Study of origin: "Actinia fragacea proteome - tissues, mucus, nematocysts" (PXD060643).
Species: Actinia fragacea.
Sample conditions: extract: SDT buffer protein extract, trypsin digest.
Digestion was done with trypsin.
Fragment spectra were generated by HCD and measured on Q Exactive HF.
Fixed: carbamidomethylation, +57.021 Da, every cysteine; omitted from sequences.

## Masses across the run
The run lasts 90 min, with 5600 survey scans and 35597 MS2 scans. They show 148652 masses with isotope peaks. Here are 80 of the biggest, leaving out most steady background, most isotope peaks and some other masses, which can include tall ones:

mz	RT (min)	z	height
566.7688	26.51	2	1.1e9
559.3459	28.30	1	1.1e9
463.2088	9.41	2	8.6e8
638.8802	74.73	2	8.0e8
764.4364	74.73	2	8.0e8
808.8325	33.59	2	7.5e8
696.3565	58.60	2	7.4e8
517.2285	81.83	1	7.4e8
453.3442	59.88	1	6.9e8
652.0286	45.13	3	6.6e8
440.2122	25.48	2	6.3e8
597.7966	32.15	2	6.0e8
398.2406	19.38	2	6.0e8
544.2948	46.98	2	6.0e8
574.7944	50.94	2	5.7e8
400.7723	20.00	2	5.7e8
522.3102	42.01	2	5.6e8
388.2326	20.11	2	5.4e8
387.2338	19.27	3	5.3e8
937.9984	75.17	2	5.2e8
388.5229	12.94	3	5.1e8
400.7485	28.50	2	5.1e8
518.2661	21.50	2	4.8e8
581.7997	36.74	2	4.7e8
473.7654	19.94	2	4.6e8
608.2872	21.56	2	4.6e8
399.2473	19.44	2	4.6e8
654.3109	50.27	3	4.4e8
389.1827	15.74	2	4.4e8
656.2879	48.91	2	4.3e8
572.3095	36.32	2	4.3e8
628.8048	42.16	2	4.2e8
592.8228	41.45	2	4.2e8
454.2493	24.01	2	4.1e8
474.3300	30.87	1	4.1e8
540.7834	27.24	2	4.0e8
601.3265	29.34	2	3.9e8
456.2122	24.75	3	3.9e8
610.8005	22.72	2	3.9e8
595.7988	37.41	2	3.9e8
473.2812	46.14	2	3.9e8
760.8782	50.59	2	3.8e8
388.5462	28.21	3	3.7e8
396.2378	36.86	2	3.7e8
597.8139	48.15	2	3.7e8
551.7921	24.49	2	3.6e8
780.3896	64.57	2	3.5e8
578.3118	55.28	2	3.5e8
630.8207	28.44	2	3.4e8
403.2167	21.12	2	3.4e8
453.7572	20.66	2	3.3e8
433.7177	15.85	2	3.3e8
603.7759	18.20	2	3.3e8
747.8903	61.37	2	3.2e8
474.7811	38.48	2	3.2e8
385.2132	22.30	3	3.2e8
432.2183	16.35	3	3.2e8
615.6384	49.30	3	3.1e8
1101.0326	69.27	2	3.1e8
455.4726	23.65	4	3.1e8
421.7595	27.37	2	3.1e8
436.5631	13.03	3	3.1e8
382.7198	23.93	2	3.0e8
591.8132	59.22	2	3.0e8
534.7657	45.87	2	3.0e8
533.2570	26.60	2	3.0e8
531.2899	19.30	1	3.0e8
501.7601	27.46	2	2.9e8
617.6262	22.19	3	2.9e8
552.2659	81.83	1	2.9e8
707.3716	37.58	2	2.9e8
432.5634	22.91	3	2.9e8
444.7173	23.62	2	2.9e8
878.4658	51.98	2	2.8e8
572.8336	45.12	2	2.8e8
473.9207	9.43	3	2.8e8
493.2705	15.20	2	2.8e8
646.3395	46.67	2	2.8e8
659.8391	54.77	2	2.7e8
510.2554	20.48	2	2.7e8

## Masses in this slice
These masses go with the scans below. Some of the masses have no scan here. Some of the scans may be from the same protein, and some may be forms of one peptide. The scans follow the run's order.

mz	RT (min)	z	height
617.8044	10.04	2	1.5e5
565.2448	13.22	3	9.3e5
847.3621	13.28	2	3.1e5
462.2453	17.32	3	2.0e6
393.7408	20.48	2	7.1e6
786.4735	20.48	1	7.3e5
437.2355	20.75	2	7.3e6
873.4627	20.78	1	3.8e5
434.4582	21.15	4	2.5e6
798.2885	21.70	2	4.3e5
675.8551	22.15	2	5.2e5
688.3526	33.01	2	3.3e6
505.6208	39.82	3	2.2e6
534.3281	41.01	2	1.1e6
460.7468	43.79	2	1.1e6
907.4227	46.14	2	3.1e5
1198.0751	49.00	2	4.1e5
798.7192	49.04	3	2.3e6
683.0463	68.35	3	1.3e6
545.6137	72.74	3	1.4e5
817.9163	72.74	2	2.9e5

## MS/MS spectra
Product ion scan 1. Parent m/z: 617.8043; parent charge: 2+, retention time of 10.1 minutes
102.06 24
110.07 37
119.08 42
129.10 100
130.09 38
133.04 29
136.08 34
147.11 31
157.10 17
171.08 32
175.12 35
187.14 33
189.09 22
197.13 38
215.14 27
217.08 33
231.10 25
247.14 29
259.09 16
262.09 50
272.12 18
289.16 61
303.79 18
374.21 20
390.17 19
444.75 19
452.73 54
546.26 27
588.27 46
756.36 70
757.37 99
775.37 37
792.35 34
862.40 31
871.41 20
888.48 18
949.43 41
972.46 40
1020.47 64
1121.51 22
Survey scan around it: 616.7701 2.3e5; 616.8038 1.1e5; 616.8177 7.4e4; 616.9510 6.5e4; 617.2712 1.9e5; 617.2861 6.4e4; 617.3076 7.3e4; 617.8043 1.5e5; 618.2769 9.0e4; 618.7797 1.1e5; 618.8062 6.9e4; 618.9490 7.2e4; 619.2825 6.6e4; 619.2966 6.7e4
Ranking:
- ITASSGTAGDQAR [secure]
Marked peaks:
| m/z | ion |
|---|---|
| 175.12 | y(1)+ |
| 374.21 | y(3)+ |
| 546.26 | y(5)+ |
| 775.37 | y(8)+ |
| 862.40 | y(9)+ |
| 949.43 | y(10)+ |
| 1020.47 | y(11)+ |
| 215.14 | b(2)+ |
| 757.37 | y(8)-H2O+ |
| 197.13 | b(2)-H2O+ |
| 187.14 | a(2)+ |

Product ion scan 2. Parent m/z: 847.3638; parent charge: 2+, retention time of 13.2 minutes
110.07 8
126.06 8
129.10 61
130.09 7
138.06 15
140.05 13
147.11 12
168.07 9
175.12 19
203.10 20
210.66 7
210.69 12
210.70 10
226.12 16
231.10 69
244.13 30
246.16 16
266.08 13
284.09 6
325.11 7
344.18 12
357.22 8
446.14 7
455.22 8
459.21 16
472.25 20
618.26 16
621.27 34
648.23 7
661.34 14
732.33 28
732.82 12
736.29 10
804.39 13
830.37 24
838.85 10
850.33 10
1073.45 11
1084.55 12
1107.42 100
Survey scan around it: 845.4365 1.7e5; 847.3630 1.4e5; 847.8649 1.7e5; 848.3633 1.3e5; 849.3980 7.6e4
Ranking:
- TELDKPCGGN(deam)GQCEK [secure]
Marked peaks:
| m/z | ion |
|---|---|
| 147.11 | y(1)+ |
| 621.27 | y(5)+ |
| 736.29 | y(6)+ |
| 850.33 | y(8)+ |
| 1107.42 | y(10)+ |
| 618.26 | y(11)++ |
| 231.10 | b(2)+ |
| 344.18 | b(3)+ |
| 459.21 | b(4)+ |
| 1073.45 | b(10)+ |
| 129.10 | y(1)-H2O+ |
| 130.09 | y(1)-NH3+ |
| 203.10 | a(2)+ |
| 838.85 | prec-NH3++ |
| 244.13 | int(DK) |
| 357.22 | int(LDK) |

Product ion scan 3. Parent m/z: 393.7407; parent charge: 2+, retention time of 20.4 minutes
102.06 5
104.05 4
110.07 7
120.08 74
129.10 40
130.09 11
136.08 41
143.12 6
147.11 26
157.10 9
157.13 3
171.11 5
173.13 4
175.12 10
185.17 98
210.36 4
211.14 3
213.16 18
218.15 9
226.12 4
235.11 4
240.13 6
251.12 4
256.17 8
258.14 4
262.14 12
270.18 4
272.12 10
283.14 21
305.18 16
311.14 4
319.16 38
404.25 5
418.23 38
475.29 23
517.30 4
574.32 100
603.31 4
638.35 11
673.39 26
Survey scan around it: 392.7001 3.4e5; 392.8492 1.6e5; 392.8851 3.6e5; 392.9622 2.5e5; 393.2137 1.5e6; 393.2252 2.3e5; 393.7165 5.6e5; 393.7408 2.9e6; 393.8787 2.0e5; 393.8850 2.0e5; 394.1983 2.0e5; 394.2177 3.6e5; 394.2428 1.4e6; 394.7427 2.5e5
Ranking:
- LVGVVGDK [secure]
Marked peaks:
| m/z | ion |
|---|---|
| 147.11 | y(1)+ |
| 262.14 | y(2)+ |
| 319.16 | y(3)+ |
| 418.23 | y(4)+ |
| 517.30 | y(5)+ |
| 574.32 | y(6)+ |
| 673.39 | y(7)+ |
| 213.16 | b(2)+ |
| 270.18 | b(3)+ |
| 129.10 | y(1)-H2O+ |
| 130.09 | y(1)-NH3+ |
| 185.17 | a(2)+ |
| 157.10 | int(VG) |
| 256.17 | int(VGV) |
| 272.12 | int(VGD) |

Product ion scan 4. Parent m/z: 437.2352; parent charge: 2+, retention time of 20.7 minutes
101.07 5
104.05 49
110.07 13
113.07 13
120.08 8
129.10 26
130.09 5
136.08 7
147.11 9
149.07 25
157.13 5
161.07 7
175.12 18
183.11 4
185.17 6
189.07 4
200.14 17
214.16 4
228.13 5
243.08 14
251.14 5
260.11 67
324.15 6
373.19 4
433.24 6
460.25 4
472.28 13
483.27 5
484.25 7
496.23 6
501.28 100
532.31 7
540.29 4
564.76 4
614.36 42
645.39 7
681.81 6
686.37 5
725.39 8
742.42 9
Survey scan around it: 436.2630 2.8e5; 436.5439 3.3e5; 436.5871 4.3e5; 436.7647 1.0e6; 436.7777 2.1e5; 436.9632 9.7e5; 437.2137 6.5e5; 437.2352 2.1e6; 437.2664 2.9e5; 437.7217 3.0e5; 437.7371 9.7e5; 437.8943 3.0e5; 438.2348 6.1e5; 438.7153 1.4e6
Ranking:
- MQIPTQR [secure]
Marked peaks:
| m/z | ion |
|---|---|
| 175.12 | y(1)+ |
| 501.28 | y(4)+ |
| 251.14 | y(4)++ |
| 614.36 | y(5)+ |
| 742.42 | y(6)+ |
| 260.11 | b(2)+ |
| 373.19 | b(3)+ |
| 483.27 | y(4)-H2O+ |
| 484.25 | y(4)-NH3+ |
| 725.39 | y(6)-NH3+ |
| 243.08 | b(2)-NH3+ |
| 101.07 | immonium Q |
| 104.05 | immonium M |

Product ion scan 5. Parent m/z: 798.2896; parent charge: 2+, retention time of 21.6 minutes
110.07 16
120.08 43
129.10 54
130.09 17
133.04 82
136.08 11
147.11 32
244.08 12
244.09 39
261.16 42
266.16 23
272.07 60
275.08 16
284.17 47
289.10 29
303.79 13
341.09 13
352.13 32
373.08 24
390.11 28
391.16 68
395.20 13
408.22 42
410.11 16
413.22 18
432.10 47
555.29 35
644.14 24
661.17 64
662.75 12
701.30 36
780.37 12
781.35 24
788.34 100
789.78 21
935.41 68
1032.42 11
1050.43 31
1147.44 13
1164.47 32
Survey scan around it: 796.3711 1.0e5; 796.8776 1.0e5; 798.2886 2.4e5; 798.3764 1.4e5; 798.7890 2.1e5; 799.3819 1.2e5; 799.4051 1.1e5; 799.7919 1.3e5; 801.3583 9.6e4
Ranking:
- CQ(-nh3)CNDFSCQEHK [probable]
- CQCN(-nh3)DFSCQEHK [outside chance]
Marked peaks under the best match:
| m/z | ion |
|---|---|
| 147.11 | y(1)+ |
| 284.17 | y(2)+ |
| 413.22 | y(3)+ |
| 701.30 | y(5)+ |
| 788.34 | y(6)+ |
| 935.41 | y(7)+ |
| 1050.43 | y(8)+ |
| 1164.47 | y(9)+ |
| 662.75 | y(10)++ |
| 272.07 | b(2)+ |
| 432.10 | b(3)+ |
| 661.17 | b(5)+ |
| 129.10 | y(1)-H2O+ |
| 130.09 | y(1)-NH3+ |
| 266.16 | y(2)-H2O+ |
| 395.20 | y(3)-H2O+ |
| 1032.42 | y(8)-H2O+ |
| 1147.44 | y(9)-NH3+ |
| 644.14 | b(5)-NH3+ |
| 133.04 | a(1)+ |
| 244.08 | a(2)+ |
| 789.78 | prec-NH3++ |
| 275.08 | int(CN) |
| 289.10 | int(CQ) |
| 390.11 | int(CND) |
| 110.07 | immonium H |
| 120.08 | immonium F |

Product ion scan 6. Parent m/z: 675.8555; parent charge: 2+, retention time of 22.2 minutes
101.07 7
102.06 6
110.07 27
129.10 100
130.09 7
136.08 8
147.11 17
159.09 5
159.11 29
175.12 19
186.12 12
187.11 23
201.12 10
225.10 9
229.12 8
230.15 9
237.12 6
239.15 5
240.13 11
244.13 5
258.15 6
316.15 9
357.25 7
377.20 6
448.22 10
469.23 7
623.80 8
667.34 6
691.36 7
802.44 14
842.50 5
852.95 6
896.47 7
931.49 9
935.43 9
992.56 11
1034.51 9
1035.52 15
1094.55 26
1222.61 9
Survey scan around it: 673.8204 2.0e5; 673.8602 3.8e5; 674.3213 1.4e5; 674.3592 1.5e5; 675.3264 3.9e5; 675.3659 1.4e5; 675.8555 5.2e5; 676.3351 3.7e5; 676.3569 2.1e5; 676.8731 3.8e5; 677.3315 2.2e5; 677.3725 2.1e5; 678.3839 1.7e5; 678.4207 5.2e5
Ranking:
- KQYEGQLESLR [secure]
Marked peaks:
| m/z | ion |
|---|---|
| 175.12 | y(1)+ |
| 802.44 | y(7)+ |
| 931.49 | y(8)+ |
| 1094.55 | y(9)+ |
| 1222.61 | y(10)+ |
| 239.15 | b(2)-H2O+ |
| 240.13 | b(2)-NH3+ |
| 667.34 | prec-NH3++ |
| 101.07 | immonium Q |
| 102.06 | immonium E |
| 136.08 | immonium Y |

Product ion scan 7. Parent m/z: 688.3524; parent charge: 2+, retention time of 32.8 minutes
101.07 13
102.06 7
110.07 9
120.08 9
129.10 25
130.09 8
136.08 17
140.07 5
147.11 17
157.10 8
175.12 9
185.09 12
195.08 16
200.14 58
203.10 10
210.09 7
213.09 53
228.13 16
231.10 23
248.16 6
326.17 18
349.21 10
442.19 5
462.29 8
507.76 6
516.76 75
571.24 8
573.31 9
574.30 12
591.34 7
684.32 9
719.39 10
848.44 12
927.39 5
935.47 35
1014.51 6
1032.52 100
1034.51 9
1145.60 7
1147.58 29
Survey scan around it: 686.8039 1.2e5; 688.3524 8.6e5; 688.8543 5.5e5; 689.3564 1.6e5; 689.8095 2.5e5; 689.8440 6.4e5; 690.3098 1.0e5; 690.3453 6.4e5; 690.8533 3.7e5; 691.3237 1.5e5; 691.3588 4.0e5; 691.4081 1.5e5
Ranking:
- ETLPSEQELTTK [secure]
Marked peaks:
| m/z | ion |
|---|---|
| 147.11 | y(1)+ |
| 248.16 | y(2)+ |
| 349.21 | y(3)+ |
| 462.29 | y(4)+ |
| 591.34 | y(5)+ |
| 719.39 | y(6)+ |
| 848.44 | y(7)+ |
| 935.47 | y(8)+ |
| 1032.52 | y(9)+ |
| 516.76 | y(9)++ |
| 1145.60 | y(10)+ |
| 573.31 | y(10)++ |
| 231.10 | b(2)+ |
| 129.10 | y(1)-H2O+ |
| 130.09 | y(1)-NH3+ |
| 1014.51 | y(9)-H2O+ |
| 507.76 | y(9)-H2O++ |
| 213.09 | b(2)-H2O+ |
| 326.17 | b(3)-H2O+ |
| 102.06 | a(1)+ |
| 203.10 | a(2)+ |
| 157.10 | int(PS-CO) |
| 185.09 | int(PS) |
| 442.19 | int(PSEQ) |
| 571.24 | int(PSEQE) |
| 684.32 | int(PSEQEL) |
| 101.07 | immonium Q |

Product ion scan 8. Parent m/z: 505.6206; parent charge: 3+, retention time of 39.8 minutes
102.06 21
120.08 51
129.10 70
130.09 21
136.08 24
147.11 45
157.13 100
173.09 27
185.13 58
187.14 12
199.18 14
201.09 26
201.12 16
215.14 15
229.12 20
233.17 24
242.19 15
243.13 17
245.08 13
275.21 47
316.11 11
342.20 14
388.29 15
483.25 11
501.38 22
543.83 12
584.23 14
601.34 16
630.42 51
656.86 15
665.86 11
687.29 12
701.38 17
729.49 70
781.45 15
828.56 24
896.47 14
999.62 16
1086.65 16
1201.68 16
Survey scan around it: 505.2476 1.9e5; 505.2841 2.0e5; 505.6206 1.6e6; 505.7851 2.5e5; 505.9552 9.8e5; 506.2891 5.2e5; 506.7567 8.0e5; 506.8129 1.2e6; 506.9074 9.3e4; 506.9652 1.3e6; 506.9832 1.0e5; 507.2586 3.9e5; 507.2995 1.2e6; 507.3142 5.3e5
Ranking:
- LAEDSGNVVELIKK [secure]
Marked peaks:
| m/z | ion |
|---|---|
| 147.11 | y(1)+ |
| 275.21 | y(2)+ |
| 388.29 | y(3)+ |
| 501.38 | y(4)+ |
| 630.42 | y(5)+ |
| 729.49 | y(6)+ |
| 828.56 | y(7)+ |
| 999.62 | y(9)+ |
| 1086.65 | y(10)+ |
| 543.83 | y(10)++ |
| 1201.68 | y(11)+ |
| 601.34 | y(11)++ |
| 665.86 | y(12)++ |
| 701.38 | y(13)++ |
| 185.13 | b(2)+ |
| 687.29 | b(7)+ |
| 129.10 | y(1)-H2O+ |
| 130.09 | y(1)-NH3+ |
| 656.86 | y(12)-H2O++ |
| 157.13 | a(2)+ |
| 173.09 | int(AE-CO) |
| 201.09 | int(AE) |
| 201.12 | int(VE-CO) |
| 215.14 | int(EL-CO) |
| 229.12 | int(VE) |
| 242.19 | int(IK) |
| 243.13 | int(EL) |
| 245.08 | int(ED) |
| 316.11 | int(AED) |
| 342.20 | int(VEL) |
| 102.06 | immonium E |

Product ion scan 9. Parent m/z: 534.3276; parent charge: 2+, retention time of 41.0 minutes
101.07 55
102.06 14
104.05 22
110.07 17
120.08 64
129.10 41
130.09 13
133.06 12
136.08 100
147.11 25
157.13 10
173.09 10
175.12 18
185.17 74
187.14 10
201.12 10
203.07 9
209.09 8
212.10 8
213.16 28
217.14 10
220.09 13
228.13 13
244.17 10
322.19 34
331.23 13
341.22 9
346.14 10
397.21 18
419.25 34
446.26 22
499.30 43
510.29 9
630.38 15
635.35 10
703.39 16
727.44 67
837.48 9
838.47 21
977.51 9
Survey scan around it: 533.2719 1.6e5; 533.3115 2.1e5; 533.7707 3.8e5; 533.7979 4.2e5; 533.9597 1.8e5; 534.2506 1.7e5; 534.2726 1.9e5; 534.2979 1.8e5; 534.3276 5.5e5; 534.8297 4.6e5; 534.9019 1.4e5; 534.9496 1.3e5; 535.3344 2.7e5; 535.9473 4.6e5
Ranking:
- LVQPAIDIAK [secure]
Marked peaks:
| m/z | ion |
|---|---|
| 147.11 | y(1)+ |
| 331.23 | y(3)+ |
| 446.26 | y(4)+ |
| 630.38 | y(6)+ |
| 727.44 | y(7)+ |
| 213.16 | b(2)+ |
| 341.22 | b(3)+ |
| 129.10 | y(1)-H2O+ |
| 130.09 | y(1)-NH3+ |
| 201.12 | y(2)-NH3+ |
| 837.48 | y(8)-H2O+ |
| 838.47 | y(8)-NH3+ |
| 419.25 | y(8)-H2O++ |
| 185.17 | a(2)+ |
| 397.21 | int(PAID) |
| 510.29 | int(PAIDI) |
| 101.07 | immonium Q |

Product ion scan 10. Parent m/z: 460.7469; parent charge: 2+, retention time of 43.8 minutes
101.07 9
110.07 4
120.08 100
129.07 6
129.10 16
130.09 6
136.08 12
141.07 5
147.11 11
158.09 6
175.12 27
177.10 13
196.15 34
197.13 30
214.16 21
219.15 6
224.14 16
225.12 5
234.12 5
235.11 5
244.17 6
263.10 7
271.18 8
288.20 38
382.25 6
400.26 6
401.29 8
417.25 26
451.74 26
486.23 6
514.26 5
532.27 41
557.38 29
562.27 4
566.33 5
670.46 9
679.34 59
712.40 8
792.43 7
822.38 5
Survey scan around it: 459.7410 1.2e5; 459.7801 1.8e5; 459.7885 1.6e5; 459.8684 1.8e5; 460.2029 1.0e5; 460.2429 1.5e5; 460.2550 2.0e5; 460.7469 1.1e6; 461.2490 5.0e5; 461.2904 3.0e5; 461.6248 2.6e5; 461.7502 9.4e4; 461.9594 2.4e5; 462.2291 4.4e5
Ranking:
- QLFDELR [secure]
Marked peaks:
| m/z | ion |
|---|---|
| 175.12 | y(1)+ |
| 288.20 | y(2)+ |
| 417.25 | y(3)+ |
| 532.27 | y(4)+ |
| 679.34 | y(5)+ |
| 792.43 | y(6)+ |
| 158.09 | y(1)-NH3+ |
| 271.18 | y(2)-NH3+ |
| 514.26 | y(4)-H2O+ |
| 224.14 | b(2)-H2O+ |
| 225.12 | b(2)-NH3+ |
| 486.23 | b(4)-H2O+ |
| 101.07 | a(1)+ |
| 214.16 | a(2)+ |
| 451.74 | prec-H2O++ |
| 235.11 | int(FD-CO) |
| 263.10 | int(FD) |
| 120.08 | immonium F |

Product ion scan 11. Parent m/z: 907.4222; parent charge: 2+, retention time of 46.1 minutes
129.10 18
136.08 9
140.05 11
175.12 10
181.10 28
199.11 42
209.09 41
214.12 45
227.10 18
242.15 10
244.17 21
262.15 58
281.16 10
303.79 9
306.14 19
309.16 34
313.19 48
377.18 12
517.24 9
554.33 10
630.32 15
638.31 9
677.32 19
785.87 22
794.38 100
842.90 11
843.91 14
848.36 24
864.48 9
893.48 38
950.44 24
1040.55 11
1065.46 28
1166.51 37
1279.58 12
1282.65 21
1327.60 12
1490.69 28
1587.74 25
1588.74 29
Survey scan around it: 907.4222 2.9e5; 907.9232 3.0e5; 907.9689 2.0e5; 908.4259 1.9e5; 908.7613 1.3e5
Ranking:
- EPPPNLTDCISNVDSR [secure]
Marked peaks:
| m/z | ion |
|---|---|
| 175.12 | y(1)+ |
| 262.15 | y(2)+ |
| 377.18 | y(3)+ |
| 677.32 | y(6)+ |
| 950.44 | y(8)+ |
| 1065.46 | y(9)+ |
| 1166.51 | y(10)+ |
| 1279.58 | y(11)+ |
| 1490.69 | y(13)+ |
| 1587.74 | y(14)+ |
| 794.38 | y(14)++ |
| 842.90 | y(15)++ |
| 227.10 | b(2)+ |
| 785.87 | y(14)-NH3++ |
| 209.09 | b(2)-H2O+ |
| 306.14 | b(3)-H2O+ |
| 517.24 | b(5)-H2O+ |
| 630.32 | b(6)-H2O+ |
| 199.11 | a(2)+ |
| 214.12 | int(NV) |
| 309.16 | int(PPN) |
| 638.31 | int(PPNLTD) |
| 1588.74 | y(14)+ isotope |

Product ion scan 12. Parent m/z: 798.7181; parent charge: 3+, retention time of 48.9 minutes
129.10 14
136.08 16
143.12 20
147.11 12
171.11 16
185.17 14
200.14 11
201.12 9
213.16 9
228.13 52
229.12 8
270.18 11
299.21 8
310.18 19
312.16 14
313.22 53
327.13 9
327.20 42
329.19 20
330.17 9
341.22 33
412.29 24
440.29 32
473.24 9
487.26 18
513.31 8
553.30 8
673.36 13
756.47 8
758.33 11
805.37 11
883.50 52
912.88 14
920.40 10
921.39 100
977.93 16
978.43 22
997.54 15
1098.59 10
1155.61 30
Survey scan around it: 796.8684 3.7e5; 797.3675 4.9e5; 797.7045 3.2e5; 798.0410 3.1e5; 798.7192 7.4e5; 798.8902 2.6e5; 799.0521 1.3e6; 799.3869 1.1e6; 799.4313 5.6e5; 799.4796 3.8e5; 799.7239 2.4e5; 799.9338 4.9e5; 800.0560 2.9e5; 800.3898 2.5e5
Ranking:
- LGGIVIPNDGQCHLDSSGTYYK [secure]
Marked peaks:
| m/z | ion |
|---|---|
| 147.11 | y(1)+ |
| 310.18 | y(2)+ |
| 473.24 | y(3)+ |
| 805.37 | y(7)+ |
| 920.40 | y(8)+ |
| 758.33 | y(13)++ |
| 921.39 | y(16)++ |
| 977.93 | y(17)++ |
| 171.11 | b(2)+ |
| 228.13 | b(3)+ |
| 341.22 | b(4)+ |
| 440.29 | b(5)+ |
| 129.10 | y(1)-H2O+ |
| 912.88 | y(16)-NH3++ |
| 143.12 | a(2)+ |
| 200.14 | a(3)+ |
| 313.22 | a(4)+ |
| 412.29 | a(5)+ |
| 185.17 | int(IV-CO) |
| 201.12 | int(LD-CO) |
| 213.16 | int(IV) |
| 229.12 | int(LD) |
| 270.18 | int(GIV) |
| 327.13 | int(PND) |
| 327.20 | int(GGIV) |
| 136.08 | immonium Y |
| 978.43 | y(17)++ isotope |

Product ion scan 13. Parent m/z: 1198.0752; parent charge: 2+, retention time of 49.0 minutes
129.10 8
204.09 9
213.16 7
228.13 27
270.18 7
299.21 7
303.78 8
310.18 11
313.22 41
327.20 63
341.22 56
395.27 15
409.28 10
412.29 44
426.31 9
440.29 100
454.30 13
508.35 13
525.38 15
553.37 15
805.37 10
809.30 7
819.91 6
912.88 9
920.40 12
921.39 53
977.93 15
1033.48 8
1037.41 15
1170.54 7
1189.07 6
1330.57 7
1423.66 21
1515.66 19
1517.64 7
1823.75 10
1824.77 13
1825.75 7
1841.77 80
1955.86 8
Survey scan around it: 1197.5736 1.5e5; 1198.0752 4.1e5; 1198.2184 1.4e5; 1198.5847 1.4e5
Ranking:
- LGGIVIPNDGQCHLDSSGTYYK with an M+1 precursor [secure]
Marked peaks:
| m/z | ion |
|---|---|
| 310.18 | y(2)+ |
| 805.37 | y(7)+ |
| 920.40 | y(8)+ |
| 1033.48 | y(9)+ |
| 1170.54 | y(10)+ |
| 1330.57 | y(11)+ |
| 1515.66 | y(13)+ |
| 1841.77 | y(16)+ |
| 921.39 | y(16)++ |
| 977.93 | y(17)++ |
| 228.13 | b(3)+ |
| 341.22 | b(4)+ |
| 440.29 | b(5)+ |
| 553.37 | b(6)+ |
| 129.10 | y(1)-H2O+ |
| 1823.75 | y(16)-H2O+ |
| 1824.77 | y(16)-NH3+ |
| 912.88 | y(16)-NH3++ |
| 313.22 | a(4)+ |
| 412.29 | a(5)+ |
| 525.38 | a(6)+ |
| 1189.07 | prec-NH3++ |
| 213.16 | int(IV) |
| 270.18 | int(GIV) |
| 327.20 | int(GGIV) |

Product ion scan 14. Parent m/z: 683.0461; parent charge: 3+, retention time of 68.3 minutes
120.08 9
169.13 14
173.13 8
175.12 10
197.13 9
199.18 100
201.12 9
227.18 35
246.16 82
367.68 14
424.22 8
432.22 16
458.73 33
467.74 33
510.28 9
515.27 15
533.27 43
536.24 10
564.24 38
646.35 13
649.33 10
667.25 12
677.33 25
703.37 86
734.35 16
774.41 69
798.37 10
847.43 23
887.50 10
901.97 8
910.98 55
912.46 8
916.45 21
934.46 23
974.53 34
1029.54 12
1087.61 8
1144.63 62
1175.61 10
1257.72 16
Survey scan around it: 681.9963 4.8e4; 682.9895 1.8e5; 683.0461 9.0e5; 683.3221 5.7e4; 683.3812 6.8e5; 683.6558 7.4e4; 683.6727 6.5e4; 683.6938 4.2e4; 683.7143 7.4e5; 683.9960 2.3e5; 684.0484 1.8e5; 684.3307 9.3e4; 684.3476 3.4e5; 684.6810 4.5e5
Ranking:
- ILPVDDHIGISIAGLTADAR [secure]
Marked peaks:
| m/z | ion |
|---|---|
| 175.12 | y(1)+ |
| 246.16 | y(2)+ |
| 432.22 | y(4)+ |
| 533.27 | y(5)+ |
| 646.35 | y(6)+ |
| 703.37 | y(7)+ |
| 774.41 | y(8)+ |
| 887.50 | y(9)+ |
| 974.53 | y(10)+ |
| 1087.61 | y(11)+ |
| 1144.63 | y(12)+ |
| 1257.72 | y(13)+ |
| 910.98 | y(18)++ |
| 227.18 | b(2)+ |
| 901.97 | y(18)-H2O++ |
| 199.18 | a(2)+ |
| 169.13 | int(PV-CO) |
| 173.13 | int(IS-CO) |
| 197.13 | int(PV) |
| 201.12 | int(IS) |
| 564.24 | int(PVDDH) |
| 677.33 | int(PVDDHI) |

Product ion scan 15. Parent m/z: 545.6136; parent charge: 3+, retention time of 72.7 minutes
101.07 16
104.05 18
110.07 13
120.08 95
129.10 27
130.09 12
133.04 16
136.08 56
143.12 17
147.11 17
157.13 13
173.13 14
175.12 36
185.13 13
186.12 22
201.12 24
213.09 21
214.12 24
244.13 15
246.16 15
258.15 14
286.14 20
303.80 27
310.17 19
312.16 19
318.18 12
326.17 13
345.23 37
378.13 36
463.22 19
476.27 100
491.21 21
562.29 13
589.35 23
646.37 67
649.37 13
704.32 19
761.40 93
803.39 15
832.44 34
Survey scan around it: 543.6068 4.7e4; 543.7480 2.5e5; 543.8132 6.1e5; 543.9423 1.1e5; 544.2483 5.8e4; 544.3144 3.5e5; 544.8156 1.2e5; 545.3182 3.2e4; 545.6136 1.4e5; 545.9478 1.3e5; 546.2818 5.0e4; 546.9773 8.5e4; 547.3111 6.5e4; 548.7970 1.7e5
Ranking:
- FDDIVNVADGIMVAR [secure]
Marked peaks:
| m/z | ion |
|---|---|
| 175.12 | y(1)+ |
| 246.16 | y(2)+ |
| 345.23 | y(3)+ |
| 476.27 | y(4)+ |
| 589.35 | y(5)+ |
| 646.37 | y(6)+ |
| 761.40 | y(7)+ |
| 832.44 | y(8)+ |
| 378.13 | b(3)+ |
| 491.21 | b(4)+ |
| 704.32 | b(6)+ |
| 803.39 | b(7)+ |
| 463.22 | a(4)+ |
| 186.12 | int(VN-CO) |
| 214.12 | int(VN) |
| 286.14 | int(VAD) |
| 104.05 | immonium M |
| 120.08 | immonium F |

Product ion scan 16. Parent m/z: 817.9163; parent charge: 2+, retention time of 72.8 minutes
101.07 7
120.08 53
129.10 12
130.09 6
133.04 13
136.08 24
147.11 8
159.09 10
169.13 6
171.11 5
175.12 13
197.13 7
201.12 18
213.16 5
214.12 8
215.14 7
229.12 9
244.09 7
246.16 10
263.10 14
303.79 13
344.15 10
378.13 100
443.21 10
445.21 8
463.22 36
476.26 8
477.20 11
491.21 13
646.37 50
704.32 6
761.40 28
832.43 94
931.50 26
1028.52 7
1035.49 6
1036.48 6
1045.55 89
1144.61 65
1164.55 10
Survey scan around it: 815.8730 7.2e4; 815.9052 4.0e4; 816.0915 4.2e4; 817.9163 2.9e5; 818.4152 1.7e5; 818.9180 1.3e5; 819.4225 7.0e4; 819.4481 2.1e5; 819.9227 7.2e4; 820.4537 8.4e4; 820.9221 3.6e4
Same neutral mass as scan 15, at another charge and at about the same time. Shared peaks include that scan's b(4)+, b(6)+, y(1)+, y(2)+, y(4)+, y(6)+, y(7)+ and y(8)+.
Ranking:
- FDDIVNVADGIMVAR [secure]
Marked peaks:
| m/z | ion |
|---|---|
| 175.12 | y(1)+ |
| 246.16 | y(2)+ |
| 476.26 | y(4)+ |
| 646.37 | y(6)+ |
| 761.40 | y(7)+ |
| 832.43 | y(8)+ |
| 931.50 | y(9)+ |
| 1045.55 | y(10)+ |
| 1144.61 | y(11)+ |
| 263.10 | b(2)+ |
| 378.13 | b(3)+ |
| 491.21 | b(4)+ |
| 704.32 | b(6)+ |
| 1028.52 | y(10)-NH3+ |
| 463.22 | a(4)+ |
| 171.11 | int(VA) |
| 201.12 | int(DI-CO) |
| 213.16 | int(IV) |
| 214.12 | int(VN) |
| 229.12 | int(DI) |
| 244.09 | int(ADG) |
| 344.15 | int(DDI) |
| 443.21 | int(DDIV) |
| 120.08 | immonium F |

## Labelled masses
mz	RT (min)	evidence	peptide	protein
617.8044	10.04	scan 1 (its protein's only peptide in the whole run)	ITASSGTAGDQAR	protein-tyrosine-phosphatase (A0A6P8I848) (rests on one peptide)
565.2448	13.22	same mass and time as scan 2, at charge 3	TELDKPCGGN(deam)GQCEK	Integrin beta (A0A6P8I3A9)
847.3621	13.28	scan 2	TELDKPCGGN(deam)GQCEK	Integrin beta (A0A6P8I3A9)
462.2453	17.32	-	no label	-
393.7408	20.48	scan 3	LVGVVGDK	Proteasome subunit alpha type (A0A6P8ICJ1)
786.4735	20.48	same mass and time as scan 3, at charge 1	LVGVVGDK	Proteasome subunit alpha type (A0A6P8ICJ1)
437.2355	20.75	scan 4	MQIPTQR	Proteasome subunit alpha type (A0A6P8ICJ1)
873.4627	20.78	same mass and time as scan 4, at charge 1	MQIPTQR	Proteasome subunit alpha type (A0A6P8ICJ1)
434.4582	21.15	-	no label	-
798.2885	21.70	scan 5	CQ(-nh3)CNDFSCQEHK (site uncertain)	Integrin beta (A0A6P8I3A9)
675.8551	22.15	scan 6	KQYEGQLESLR	Charged multivesicular body protein 5 (A0A6P8ILD7)
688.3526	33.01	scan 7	ETLPSEQELTTK	Proteasome subunit alpha type (A0A6P8ICJ1)
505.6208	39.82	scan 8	LAEDSGNVVELIKK	Integrin beta (A0A6P8I3A9)
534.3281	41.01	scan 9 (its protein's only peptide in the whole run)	LVQPAIDIAK	Glutathione hydrolase 1 proenzyme-like (A0A6P8I069) (rests on one peptide)
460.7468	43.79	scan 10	QLFDELR	Pyruvate kinase (A0A6P8I9C5)
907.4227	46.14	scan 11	EPPPNLTDCISNVDSR	Charged multivesicular body protein 5 (A0A6P8ILD7)
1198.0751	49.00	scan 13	LGGIVIPNDGQCHLDSSGTYYK with an M+1 precursor	Integrin beta (A0A6P8I3A9)
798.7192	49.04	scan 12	LGGIVIPNDGQCHLDSSGTYYK	Integrin beta (A0A6P8I3A9)
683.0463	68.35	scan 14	ILPVDDHIGISIAGLTADAR	Proteasome subunit alpha type (A0A6P8ICJ1)
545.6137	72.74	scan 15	FDDIVNVADGIMVAR	Pyruvate kinase (A0A6P8I9C5)
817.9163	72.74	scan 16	FDDIVNVADGIMVAR	Pyruvate kinase (A0A6P8I9C5)

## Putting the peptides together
- Scans 2, 5, 8, 12 and 13: 4 peptides of Integrin beta (LOC116295643, A0A6P8I3A9, Actinia tenebrosa). These scans cover residues 179-193, 269-290, 342-355 and 532-543 of its 784 residues.
- Scans 3, 4, 7 and 14: 4 peptides of Proteasome subunit alpha type (LOC116300557, A0A6P8ICJ1, Actinia tenebrosa). These scans cover residues 63-82, 108-122 and 197-208 of its 274 residues.
- Scans 6 and 11: 2 peptides of Charged multivesicular body protein 5 (LOC116302441, A0A6P8ILD7, Actinia tenebrosa). These scans cover residues 12-27 and 73-83 of its 224 residues.
- Scans 10, 15 and 16: 2 peptides of Pyruvate kinase (LOC116300021, A0A6P8I9C5, Actinia tenebrosa). These scans cover residues 278-292 and 391-397 of its 553 residues.